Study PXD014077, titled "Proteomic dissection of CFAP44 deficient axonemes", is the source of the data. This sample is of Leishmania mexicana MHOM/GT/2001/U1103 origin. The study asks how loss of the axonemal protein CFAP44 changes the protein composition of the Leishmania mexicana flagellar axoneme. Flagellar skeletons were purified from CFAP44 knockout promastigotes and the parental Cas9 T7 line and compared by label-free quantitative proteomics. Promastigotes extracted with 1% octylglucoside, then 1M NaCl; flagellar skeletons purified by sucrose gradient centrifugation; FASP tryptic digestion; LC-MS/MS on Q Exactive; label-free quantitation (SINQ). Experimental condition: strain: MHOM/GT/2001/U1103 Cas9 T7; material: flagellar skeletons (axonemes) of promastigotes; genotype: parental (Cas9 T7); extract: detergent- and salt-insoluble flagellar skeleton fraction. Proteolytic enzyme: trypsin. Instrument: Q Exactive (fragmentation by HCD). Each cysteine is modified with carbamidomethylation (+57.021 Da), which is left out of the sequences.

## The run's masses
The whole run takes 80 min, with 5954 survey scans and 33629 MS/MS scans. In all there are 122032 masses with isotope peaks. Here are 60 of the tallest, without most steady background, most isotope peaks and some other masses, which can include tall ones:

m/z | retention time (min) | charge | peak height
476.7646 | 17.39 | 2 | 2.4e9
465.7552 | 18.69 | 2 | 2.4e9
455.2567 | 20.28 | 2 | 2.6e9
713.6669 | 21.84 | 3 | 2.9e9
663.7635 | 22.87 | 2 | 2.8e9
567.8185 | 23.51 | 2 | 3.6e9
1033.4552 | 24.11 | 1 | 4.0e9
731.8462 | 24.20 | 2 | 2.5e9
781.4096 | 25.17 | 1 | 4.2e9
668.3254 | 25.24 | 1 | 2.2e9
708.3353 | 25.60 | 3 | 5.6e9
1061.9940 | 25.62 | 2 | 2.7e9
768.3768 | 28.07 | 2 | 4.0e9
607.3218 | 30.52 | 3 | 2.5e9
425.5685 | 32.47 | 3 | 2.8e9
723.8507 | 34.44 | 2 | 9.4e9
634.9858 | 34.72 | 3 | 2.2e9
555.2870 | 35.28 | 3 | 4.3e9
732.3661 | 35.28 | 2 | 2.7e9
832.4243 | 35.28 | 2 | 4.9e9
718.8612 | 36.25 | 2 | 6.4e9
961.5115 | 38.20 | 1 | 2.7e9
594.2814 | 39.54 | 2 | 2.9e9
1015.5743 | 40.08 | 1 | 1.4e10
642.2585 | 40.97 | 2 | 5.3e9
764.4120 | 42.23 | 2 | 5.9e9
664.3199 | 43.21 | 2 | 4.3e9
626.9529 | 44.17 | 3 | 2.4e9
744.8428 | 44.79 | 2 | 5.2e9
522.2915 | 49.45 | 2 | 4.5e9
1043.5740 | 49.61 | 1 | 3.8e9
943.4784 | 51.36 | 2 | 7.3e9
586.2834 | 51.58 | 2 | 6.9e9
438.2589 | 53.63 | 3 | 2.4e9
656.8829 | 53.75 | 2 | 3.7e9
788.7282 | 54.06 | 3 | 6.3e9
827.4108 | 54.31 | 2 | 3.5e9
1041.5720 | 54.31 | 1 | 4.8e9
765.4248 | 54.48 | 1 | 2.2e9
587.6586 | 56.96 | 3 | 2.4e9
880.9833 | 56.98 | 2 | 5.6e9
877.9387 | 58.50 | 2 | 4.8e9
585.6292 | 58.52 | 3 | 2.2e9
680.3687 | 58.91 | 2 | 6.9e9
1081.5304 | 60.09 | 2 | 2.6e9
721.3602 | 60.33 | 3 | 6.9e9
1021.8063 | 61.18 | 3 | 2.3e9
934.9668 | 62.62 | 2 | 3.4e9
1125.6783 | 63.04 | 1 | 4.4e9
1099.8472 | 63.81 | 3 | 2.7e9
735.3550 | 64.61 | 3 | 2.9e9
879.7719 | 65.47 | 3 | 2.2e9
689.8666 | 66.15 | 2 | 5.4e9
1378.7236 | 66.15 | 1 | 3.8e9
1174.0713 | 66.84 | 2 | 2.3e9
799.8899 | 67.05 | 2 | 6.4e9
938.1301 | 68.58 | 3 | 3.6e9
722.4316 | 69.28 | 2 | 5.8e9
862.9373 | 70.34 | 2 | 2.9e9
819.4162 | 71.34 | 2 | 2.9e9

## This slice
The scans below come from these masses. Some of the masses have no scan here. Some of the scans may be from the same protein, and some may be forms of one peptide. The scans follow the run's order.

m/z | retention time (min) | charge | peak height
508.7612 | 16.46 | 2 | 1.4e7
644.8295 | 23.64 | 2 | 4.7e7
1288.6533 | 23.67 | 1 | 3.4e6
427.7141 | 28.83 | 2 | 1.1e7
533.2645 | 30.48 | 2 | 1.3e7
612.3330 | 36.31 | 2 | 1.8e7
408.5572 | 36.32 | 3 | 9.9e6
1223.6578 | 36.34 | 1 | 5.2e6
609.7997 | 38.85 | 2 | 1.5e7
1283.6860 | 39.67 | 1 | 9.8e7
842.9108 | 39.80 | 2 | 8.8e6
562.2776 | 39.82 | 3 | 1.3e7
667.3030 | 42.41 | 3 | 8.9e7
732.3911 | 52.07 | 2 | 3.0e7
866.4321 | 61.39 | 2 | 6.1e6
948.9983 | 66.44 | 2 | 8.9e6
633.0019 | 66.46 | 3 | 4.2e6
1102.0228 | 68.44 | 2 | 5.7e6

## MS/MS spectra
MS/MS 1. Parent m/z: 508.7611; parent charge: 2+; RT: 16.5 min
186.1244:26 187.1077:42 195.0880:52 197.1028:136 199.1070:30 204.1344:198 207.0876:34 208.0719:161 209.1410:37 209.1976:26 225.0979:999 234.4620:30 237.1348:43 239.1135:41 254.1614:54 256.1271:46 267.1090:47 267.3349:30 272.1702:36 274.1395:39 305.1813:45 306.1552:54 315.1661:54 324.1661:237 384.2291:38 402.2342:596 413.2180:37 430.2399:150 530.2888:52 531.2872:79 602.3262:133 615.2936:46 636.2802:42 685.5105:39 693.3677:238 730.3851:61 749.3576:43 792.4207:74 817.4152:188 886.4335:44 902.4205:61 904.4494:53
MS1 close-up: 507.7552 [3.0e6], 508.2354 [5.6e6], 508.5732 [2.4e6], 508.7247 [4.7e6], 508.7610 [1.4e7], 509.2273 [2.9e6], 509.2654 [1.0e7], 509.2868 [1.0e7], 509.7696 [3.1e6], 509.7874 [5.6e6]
Best hit: SHVYGAPTGK
P(correct): 99%
Protein: Dynein heavy chain (LMXM_28_0610, E9AZM2)
Labelled peaks:
186.1244	y2-H2O
187.1077	y2-NH3
197.1028	a2
199.1070	internal-PT
204.1344	y2
207.0876	b2-H2O
209.1410	internal-HV-CO
225.0979	b2
237.1348	internal-HV
256.1271	internal-PTG
305.1813	y3
306.1552	b3-H2O
324.1661	b3
384.2291	y4-H2O
402.2342	y4
530.2888	y6
615.2936	b6
792.4207	y8
Probably mixed in: LSSGAATPASR (2+), giving y4 430.2399, y5 531.2872, y6 602.3262, y8 730.3851, y9 817.4152, y10 904.4494

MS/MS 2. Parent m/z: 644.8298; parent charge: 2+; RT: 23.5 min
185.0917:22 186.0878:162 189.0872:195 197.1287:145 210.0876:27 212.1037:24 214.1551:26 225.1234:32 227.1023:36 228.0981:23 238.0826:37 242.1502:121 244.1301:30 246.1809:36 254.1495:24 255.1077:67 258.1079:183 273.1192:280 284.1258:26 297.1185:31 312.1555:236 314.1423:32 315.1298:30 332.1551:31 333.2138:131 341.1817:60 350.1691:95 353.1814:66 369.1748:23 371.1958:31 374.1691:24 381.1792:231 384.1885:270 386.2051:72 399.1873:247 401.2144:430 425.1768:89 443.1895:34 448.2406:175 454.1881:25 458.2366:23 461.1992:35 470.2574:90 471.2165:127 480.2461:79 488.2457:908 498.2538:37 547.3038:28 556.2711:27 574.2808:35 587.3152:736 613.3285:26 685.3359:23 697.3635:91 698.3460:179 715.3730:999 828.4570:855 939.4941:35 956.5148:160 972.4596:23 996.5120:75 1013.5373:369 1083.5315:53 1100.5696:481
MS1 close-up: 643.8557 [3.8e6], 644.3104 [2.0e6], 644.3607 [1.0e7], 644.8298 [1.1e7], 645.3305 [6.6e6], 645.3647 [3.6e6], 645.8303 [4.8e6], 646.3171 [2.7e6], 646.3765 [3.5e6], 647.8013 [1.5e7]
Best hit: STSGQLQVSPER
P(correct): 99%
Protein: Dynein heavy chain (LMXM_28_0610, E9AZM2)
Labelled peaks:
185.0917	internal-SP
186.0878	internal-GQ
189.0872	b2
214.1551	internal-QL-CO
227.1023	internal-PE
242.1502	internal-QL
255.1077	internal-SGQ-H2O
258.1079	b3-H2O
273.1192	internal-SGQ
315.1298	b4-H2O
374.1691	internal-TSGQ
384.1885	y3-NH3
386.2051	internal-SGQL
401.2144	y3
443.1895	b5-H2O
461.1992	b5
471.2165	y4-NH3
488.2457	y4
556.2711	b6-H2O
574.2808	b6
587.3152	y5
697.3635	y6-H2O
698.3460	y6-NH3
715.3730	y6
828.4570	y7
939.4941	y8-NH3
956.5148	y8
996.5120	y9-NH3
1013.5373	y9
1100.5696	y10

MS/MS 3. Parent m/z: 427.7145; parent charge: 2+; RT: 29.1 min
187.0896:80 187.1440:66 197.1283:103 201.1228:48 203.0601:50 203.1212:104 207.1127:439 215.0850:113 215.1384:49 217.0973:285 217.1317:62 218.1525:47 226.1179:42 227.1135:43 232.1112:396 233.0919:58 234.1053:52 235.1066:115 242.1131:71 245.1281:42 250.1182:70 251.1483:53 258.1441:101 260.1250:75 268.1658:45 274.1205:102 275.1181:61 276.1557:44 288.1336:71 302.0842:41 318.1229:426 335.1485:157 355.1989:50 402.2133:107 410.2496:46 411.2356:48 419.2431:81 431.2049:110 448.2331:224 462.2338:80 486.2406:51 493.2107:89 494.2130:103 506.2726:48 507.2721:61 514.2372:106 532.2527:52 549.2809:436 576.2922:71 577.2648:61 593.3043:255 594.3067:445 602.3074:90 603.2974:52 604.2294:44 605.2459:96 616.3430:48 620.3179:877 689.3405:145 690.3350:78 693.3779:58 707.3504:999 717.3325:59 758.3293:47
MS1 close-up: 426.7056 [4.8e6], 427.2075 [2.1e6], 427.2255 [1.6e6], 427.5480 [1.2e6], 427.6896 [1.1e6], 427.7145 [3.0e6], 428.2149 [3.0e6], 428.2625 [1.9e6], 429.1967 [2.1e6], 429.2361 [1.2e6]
Best hit: FSATLCR
P(correct): 99%
Protein: Dynein heavy chain (LMXM_28_0610, E9AZM2)
Labelled peaks:
187.1440	internal-TL-CO
197.1283	internal-TL-H2O
207.1127	a2
215.1384	internal-TL
217.0973	b2-H2O
235.1066	b2
242.1131	internal-SAT-H2O
260.1250	internal-SAT
274.1205	internal-LC
288.1336	b3-H2O
318.1229	y2-NH3
335.1485	y2
431.2049	y3-NH3
448.2331	y3
532.2527	y4-NH3
549.2809	y4
602.3074	y5-H2O
603.2974	y5-NH3
620.3179	y5
689.3405	y6-H2O
707.3504	y6

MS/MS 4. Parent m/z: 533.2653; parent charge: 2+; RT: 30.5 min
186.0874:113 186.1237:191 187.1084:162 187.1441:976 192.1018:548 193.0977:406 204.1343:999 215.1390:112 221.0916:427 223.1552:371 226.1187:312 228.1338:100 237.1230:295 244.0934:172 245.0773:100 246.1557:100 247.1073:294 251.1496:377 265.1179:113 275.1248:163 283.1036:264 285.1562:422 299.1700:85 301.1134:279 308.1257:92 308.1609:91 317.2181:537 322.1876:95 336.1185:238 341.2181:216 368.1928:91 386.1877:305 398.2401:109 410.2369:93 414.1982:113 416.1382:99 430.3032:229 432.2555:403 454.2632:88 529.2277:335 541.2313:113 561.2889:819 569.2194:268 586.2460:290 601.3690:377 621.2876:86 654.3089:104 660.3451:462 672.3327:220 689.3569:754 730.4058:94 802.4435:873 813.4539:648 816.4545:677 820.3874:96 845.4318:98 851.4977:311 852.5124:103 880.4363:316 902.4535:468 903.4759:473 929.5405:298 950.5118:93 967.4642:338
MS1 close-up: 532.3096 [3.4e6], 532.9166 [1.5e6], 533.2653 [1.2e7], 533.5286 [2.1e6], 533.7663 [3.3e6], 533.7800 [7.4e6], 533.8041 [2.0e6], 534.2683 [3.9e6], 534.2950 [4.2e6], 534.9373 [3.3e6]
Best hit: YGDEGNLIGK
P(correct): 99%
Protein: Dynein heavy chain (LMXM_28_0610, E9AZM2)
Labelled peaks:
186.1237	y2-H2O
187.1084	y2-NH3
193.0977	a2
204.1343	y2
221.0916	b2
283.1036	internal-EGN-H2O
285.1562	internal-GNL
301.1134	internal-EGN
308.1257	a3
317.2181	y3
336.1185	b3
341.2181	internal-NLI
398.2401	internal-GNLI
414.1982	internal-EGNL
416.1382	internal-DEGN
430.3032	y4
601.3690	y6
730.4058	y7
845.4318	y8
902.4535	y9

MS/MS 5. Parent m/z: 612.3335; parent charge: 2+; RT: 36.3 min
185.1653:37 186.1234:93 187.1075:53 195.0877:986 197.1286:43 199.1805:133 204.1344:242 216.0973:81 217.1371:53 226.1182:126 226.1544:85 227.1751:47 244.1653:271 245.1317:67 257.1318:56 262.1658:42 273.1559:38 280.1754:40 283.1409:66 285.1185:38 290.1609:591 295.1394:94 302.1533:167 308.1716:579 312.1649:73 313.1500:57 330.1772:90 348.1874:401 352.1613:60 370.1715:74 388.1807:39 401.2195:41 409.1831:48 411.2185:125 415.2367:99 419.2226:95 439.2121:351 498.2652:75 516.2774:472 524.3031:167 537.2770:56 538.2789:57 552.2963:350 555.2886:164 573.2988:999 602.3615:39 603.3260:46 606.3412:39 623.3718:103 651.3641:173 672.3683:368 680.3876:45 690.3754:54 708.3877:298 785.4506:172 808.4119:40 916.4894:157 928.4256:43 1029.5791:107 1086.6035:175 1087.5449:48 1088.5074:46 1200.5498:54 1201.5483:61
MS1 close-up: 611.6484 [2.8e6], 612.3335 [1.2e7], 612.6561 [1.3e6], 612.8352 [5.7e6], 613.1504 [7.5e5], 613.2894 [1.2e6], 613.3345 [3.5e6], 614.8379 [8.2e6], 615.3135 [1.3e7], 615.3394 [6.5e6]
Best hit: HGLMLVGPAGSGK
P(correct): 99%
Protein: Dynein heavy chain (LMXM_28_0610, E9AZM2)
Labelled peaks:
186.1234	y2-H2O
187.1075	y2-NH3
195.0877	b2
204.1344	y2
216.0973	internal-AGS
217.1371	internal-LM-CO
226.1182	internal-GPA
245.1317	internal-LM
273.1559	y3-H2O
280.1754	a3
283.1409	internal-GPAG
290.1609	b3-H2O
302.1533	internal-GLM
308.1716	b3
313.1500	internal-PAGS
330.1772	y4-H2O
348.1874	y4
370.1715	internal-PAGSG
401.2195	internal-MLVG
411.2185	a4
415.2367	internal-GLML
419.2226	y5
439.2121	b4
498.2652	y6-H2O
516.2774	y6
524.3031	a5
552.2963	b5
555.2886	y7-H2O
573.2988	y7
603.3260	precursor-H2O++
623.3718	a6
651.3641	b6
672.3683	y8
680.3876	a7
690.3754	b7-H2O
708.3877	b7
785.4506	y9
916.4894	y10
1029.5791	y11
1086.6035	y12

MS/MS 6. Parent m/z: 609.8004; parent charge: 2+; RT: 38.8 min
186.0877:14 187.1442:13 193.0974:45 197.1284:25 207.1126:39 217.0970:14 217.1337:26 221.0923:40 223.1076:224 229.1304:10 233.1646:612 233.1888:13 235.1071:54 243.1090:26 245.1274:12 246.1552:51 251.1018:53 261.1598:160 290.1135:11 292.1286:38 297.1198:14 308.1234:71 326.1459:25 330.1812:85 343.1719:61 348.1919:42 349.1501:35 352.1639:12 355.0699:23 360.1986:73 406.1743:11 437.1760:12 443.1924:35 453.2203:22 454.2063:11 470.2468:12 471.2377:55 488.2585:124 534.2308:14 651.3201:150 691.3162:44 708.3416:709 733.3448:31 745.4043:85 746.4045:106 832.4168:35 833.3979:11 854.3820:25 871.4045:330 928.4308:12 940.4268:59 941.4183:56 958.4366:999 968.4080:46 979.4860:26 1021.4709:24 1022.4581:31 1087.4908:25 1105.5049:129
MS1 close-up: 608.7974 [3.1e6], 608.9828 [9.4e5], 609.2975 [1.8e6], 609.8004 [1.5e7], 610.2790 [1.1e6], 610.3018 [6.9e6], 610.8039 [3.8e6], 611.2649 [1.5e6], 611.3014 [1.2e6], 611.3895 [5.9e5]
Best hit: LFSYGYQNAR
P(correct): 99%
Protein: Dynein heavy chain (LMXM_28_0610, E9AZM2)
Labelled peaks:
186.0877	internal-NA
193.0974	internal-YG-CO
207.1126	internal-FS-CO
217.0970	internal-FS-H2O
221.0923	internal-YG
223.1076	internal-SY-CO
229.1304	y2-NH3
233.1646	a2
235.1071	internal-FS
243.1090	internal-QN
246.1552	y2
251.1018	internal-SY
261.1598	b2
290.1135	internal-SYG-H2O
292.1286	internal-YQ
308.1234	internal-SYG
330.1812	b3-H2O
343.1719	y3-NH3
348.1919	b3
349.1501	internal-GYQ
360.1986	y3
406.1743	internal-YQN
470.2468	y4-H2O
488.2585	y4
651.3201	y5
691.3162	y6-NH3
708.3416	y6
854.3820	y7-NH3
871.4045	y7
940.4268	y8-H2O
941.4183	y8-NH3
958.4366	y8
1087.4908	y9-H2O
1105.5049	y9

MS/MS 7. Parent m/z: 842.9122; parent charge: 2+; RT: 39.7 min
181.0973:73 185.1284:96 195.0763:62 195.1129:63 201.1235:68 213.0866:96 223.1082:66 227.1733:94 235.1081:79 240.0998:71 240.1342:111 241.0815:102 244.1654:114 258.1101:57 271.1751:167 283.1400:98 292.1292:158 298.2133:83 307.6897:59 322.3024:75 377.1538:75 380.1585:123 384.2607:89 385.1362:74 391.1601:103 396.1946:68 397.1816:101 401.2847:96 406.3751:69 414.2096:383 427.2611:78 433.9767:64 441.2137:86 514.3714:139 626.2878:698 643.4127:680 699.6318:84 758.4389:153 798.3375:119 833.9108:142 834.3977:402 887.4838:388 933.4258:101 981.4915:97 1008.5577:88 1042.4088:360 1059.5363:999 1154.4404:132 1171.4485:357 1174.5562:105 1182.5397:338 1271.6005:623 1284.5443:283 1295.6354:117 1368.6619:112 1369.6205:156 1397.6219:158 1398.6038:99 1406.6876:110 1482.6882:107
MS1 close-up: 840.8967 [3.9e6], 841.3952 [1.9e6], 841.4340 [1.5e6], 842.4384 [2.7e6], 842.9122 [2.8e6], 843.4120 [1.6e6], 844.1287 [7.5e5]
Best hit: QERPDGDEDELLLR
P(correct): 99%
Protein: Dynein heavy chain (LMXM_28_0610, E9AZM2)
Labelled peaks:
213.0866	internal-PD
227.1733	internal-LL
240.0998	b2-H2O
241.0815	b2-NH3
258.1101	b2
271.1751	y2-NH3
384.2607	y3-NH3
385.1362	internal-PDGD
391.1601	b7-NH3++
396.1946	b3-H2O
397.1816	b3-NH3
401.2847	y3
414.2096	b3
514.3714	y4
626.2878	b5
643.4127	y5
758.4389	y6
798.3375	b7
833.9108	precursor-H2O++
834.3977	precursor-NH3++
887.4838	y7
1042.4088	b9
1059.5363	y9
1171.4485	b10
1174.5562	y10
1271.6005	y11
1284.5443	b11
1369.6205	a12
1397.6219	b12

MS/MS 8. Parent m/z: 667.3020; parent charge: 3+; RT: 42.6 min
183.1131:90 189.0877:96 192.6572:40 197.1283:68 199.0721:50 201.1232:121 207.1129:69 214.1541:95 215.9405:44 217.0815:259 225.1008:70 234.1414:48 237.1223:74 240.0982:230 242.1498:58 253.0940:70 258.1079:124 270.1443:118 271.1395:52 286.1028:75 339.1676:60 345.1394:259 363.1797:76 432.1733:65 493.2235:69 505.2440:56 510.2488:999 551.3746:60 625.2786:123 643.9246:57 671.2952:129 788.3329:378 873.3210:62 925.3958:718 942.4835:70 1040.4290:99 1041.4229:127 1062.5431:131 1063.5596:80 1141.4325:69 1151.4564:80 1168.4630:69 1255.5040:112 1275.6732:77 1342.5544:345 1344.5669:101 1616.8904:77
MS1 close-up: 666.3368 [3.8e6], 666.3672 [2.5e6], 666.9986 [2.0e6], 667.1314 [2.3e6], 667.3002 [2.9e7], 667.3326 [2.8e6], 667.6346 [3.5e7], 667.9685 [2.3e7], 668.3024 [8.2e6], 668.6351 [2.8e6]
Best hit: LSSEQLSSQDHYDFGMR
P(correct): 99%
Protein: Dynein heavy chain (LMXM_28_0610, E9AZM2)
Labelled peaks:
183.1131	b2-H2O
189.0877	internal-SE-CO
199.0721	internal-SE-H2O
201.1232	b2
214.1541	internal-QL-CO
217.0815	internal-SE
240.0982	internal-EQ-H2O
242.1498	internal-QL
253.0940	internal-DH
258.1079	internal-EQ
270.1443	b3-H2O
345.1394	internal-SEQ
363.1797	y3
432.1733	internal-SSEQ
493.2235	y4-NH3
510.2488	y4
625.2786	y5
788.3329	y6
925.3958	y7
1040.4290	y8
1151.4564	y9-NH3
1168.4630	y9
1255.5040	y10
1342.5544	y11

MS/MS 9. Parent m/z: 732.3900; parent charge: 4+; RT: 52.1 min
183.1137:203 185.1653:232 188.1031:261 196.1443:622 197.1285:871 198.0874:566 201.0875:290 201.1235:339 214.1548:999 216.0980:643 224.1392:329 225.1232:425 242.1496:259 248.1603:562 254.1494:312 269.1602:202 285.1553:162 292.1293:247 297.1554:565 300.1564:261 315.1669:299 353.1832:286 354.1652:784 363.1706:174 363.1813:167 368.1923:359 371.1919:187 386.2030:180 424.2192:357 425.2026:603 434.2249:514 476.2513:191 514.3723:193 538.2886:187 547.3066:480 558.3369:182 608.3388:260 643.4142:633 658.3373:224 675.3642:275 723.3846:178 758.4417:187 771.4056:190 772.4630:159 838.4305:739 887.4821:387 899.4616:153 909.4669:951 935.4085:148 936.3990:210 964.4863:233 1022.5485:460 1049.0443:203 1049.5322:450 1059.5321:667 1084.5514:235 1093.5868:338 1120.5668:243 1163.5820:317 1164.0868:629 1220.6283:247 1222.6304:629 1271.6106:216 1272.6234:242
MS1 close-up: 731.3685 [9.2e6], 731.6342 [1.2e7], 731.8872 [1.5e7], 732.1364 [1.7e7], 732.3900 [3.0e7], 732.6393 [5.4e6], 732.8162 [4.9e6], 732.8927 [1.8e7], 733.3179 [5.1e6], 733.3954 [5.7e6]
Best hit: AVNTVISAAGLNKQERPDGDEDELLLR picked at isotope +3
P(correct): 70%
Not ruled out: AVNTVISAAGLN[Deamidated]KQERPDGDEDELLLR picked at isotope +2 15%
Protein: Dynein heavy chain (LMXM_28_0610, E9AZM2)
Labelled peaks (top candidate):
285.1553	b3
368.1923	b4-H2O
386.2030	b4
514.3723	y4
643.4142	y5
758.4417	y6
887.4821	y7
1059.5321	y9
1084.5514	y19++
1163.5820	y21++
1164.0868	y21++ isotope
1271.6106	y11
1272.6234	y11 isotope

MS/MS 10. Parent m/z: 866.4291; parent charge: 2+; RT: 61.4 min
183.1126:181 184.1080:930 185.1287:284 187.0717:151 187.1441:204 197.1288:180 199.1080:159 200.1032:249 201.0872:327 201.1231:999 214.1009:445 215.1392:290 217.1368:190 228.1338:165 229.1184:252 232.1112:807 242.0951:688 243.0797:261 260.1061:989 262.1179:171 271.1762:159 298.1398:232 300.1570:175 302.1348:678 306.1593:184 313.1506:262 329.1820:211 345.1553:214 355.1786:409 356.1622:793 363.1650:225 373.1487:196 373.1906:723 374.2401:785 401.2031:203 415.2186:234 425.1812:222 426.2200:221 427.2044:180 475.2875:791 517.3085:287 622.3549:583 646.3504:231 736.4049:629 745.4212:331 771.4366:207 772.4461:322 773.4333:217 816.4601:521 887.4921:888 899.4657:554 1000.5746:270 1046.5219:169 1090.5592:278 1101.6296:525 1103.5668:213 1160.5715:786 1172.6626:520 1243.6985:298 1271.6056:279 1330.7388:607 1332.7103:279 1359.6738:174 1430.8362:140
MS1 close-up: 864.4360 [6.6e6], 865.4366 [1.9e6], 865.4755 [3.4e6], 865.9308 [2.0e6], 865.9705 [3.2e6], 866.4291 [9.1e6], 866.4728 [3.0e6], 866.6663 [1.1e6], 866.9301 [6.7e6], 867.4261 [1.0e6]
Best hit: QMLAQGGFYNFTGGIK
P(correct): 99%
Protein: Dynein heavy chain (LMXM_28_0610, E9AZM2)
Labelled peaks:
185.1287	internal-LA
200.1032	internal-AQ
228.1338	internal-GGI
232.1112	a2
242.0951	b2-H2O
243.0797	b2-NH3
260.1061	b2
262.1179	internal-NF
329.1820	internal-TGGI
345.1553	internal-NFT-H2O
355.1786	b3-H2O
356.1622	b3-NH3
363.1650	internal-NFT
373.1906	b3
374.2401	y4
425.1812	internal-FYN
426.2200	b4-H2O
427.2044	b4-NH3
475.2875	y5
622.3549	y6
736.4049	y7
899.4657	y8
1046.5219	y9
1103.5668	y10
1160.5715	y11
1271.6056	y12-NH3
1359.6738	y13

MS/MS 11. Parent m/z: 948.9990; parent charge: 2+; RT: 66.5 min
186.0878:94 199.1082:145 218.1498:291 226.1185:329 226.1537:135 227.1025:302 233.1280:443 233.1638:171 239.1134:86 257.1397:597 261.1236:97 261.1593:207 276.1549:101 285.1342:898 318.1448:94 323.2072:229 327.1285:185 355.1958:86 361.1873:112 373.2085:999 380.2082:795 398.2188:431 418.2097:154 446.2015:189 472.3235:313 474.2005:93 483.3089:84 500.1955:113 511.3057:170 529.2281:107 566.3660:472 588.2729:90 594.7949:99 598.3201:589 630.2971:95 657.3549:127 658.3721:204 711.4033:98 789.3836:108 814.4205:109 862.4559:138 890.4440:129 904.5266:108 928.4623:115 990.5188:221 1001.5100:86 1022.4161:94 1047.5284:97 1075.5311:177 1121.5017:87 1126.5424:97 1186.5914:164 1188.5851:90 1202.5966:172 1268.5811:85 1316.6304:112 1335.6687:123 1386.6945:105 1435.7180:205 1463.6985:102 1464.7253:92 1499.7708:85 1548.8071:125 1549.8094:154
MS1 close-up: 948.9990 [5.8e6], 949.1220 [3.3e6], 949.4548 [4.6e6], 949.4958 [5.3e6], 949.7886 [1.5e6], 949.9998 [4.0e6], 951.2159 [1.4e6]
Best hit: HFLIFIDDANLPQPEK
P(correct): 99%
Protein: Dynein heavy chain (LMXM_28_0610, E9AZM2)
Labelled peaks:
186.0878	internal-AN
199.1082	internal-PE-CO
226.1185	internal-PQ
227.1025	internal-PE
233.1638	internal-FL-CO
257.1397	a2
261.1593	internal-FL
276.1549	y2
285.1342	b2
355.1958	y3-H2O
373.2085	y3
380.2082	b3-H2O
398.2188	b3
483.3089	a4
511.3057	b4
598.3201	y5
658.3721	b5
711.4033	y6
1001.5100	b8
1126.5424	y10
1186.5914	b10
1386.6945	y12
1499.7708	y13

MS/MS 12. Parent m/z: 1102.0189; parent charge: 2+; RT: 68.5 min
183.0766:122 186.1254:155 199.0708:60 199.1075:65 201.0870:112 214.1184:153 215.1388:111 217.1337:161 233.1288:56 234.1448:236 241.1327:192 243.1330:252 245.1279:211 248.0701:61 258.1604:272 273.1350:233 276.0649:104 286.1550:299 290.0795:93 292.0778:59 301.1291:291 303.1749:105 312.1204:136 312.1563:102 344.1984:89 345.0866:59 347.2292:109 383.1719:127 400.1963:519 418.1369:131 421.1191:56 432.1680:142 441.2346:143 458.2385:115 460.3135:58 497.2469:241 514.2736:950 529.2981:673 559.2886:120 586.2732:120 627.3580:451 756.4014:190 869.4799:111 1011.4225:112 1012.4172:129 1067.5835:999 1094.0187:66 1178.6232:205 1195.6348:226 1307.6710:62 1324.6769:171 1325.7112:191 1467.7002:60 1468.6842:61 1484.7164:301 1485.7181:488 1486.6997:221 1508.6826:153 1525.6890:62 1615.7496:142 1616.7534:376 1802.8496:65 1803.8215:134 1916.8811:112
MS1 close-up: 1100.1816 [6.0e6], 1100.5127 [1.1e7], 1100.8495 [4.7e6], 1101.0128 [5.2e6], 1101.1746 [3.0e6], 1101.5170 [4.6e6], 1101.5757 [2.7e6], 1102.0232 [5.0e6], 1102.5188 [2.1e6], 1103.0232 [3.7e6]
Best hit: WVNWMCEQPTLEIPNGAR picked at isotope +2
P(correct): 99%
Protein: Dynein heavy chain (LMXM_28_0610, E9AZM2)
Labelled peaks:
199.1075	internal-PT
214.1184	internal-VN
215.1388	internal-TL
243.1330	internal-LE
258.1604	a2
273.1350	internal-NW-CO
286.1550	b2
290.0795	internal-CE
292.0778	internal-MC
301.1291	internal-NW
303.1749	y3
383.1719	b3-NH3
400.1963	b3
418.1369	internal-CEQ
421.1191	internal-MCE
432.1680	internal-NWM
441.2346	internal-PTLE
497.2469	y5-NH3
514.2736	y5
586.2732	b4
627.3580	y6
756.4014	y7
869.4799	y8
1067.5835	y10
1178.6232	y11-NH3
1195.6348	y11
1307.6710	y12-NH3
1324.6769	y12
1467.7002	y13-NH3
1484.7164	y13
1485.7181	y13 isotope
1615.7496	y14
1616.7534	y14 isotope

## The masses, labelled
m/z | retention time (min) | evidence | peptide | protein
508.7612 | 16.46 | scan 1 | SHVYGAPTGK | Dynein heavy chain (E9AZM2)
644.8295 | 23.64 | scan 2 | STSGQLQVSPER | Dynein heavy chain (E9AZM2)
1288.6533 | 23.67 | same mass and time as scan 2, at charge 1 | STSGQLQVSPER | Dynein heavy chain (E9AZM2)
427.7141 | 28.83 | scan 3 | FSATLCR | Dynein heavy chain (E9AZM2)
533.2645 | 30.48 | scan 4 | YGDEGNLIGK | Dynein heavy chain (E9AZM2)
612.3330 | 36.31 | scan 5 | HGLMLVGPAGSGK | Dynein heavy chain (E9AZM2)
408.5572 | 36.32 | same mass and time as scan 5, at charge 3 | HGLMLVGPAGSGK | Dynein heavy chain (E9AZM2)
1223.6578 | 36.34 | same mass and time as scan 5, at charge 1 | HGLMLVGPAGSGK | Dynein heavy chain (E9AZM2)
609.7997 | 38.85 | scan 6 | LFSYGYQNAR | Dynein heavy chain (E9AZM2)
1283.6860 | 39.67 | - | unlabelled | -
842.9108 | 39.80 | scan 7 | QERPDGDEDELLLR | Dynein heavy chain (E9AZM2)
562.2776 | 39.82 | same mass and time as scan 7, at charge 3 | QERPDGDEDELLLR | Dynein heavy chain (E9AZM2)
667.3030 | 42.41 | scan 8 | LSSEQLSSQDHYDFGMR | Dynein heavy chain (E9AZM2)
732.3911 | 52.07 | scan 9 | AVNTVISAAGLNKQERPDGDEDELLLR picked at isotope +3 (uncertain) | Dynein heavy chain (E9AZM2)
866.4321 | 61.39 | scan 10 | QMLAQGGFYNFTGGIK | Dynein heavy chain (E9AZM2)
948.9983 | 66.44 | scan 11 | HFLIFIDDANLPQPEK | Dynein heavy chain (E9AZM2)
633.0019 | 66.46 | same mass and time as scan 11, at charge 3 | HFLIFIDDANLPQPEK | Dynein heavy chain (E9AZM2)
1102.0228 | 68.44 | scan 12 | WVNWMCEQPTLEIPNGAR picked at isotope +2 | Dynein heavy chain (E9AZM2)

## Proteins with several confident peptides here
- Scans 1, 2, 3, 4, 5, 6, 7, 8, 9, 10, 11 and 12: 12 peptides of Dynein heavy chain (LMXM_28_0610, E9AZM2). These scans cover residues 1629-1638, 1650-1693, 1766-1778, 1850-1859, 2006-2017, 2049-2055, 2124-2141, 2225-2250 and 2262-2277 of its 4231 residues.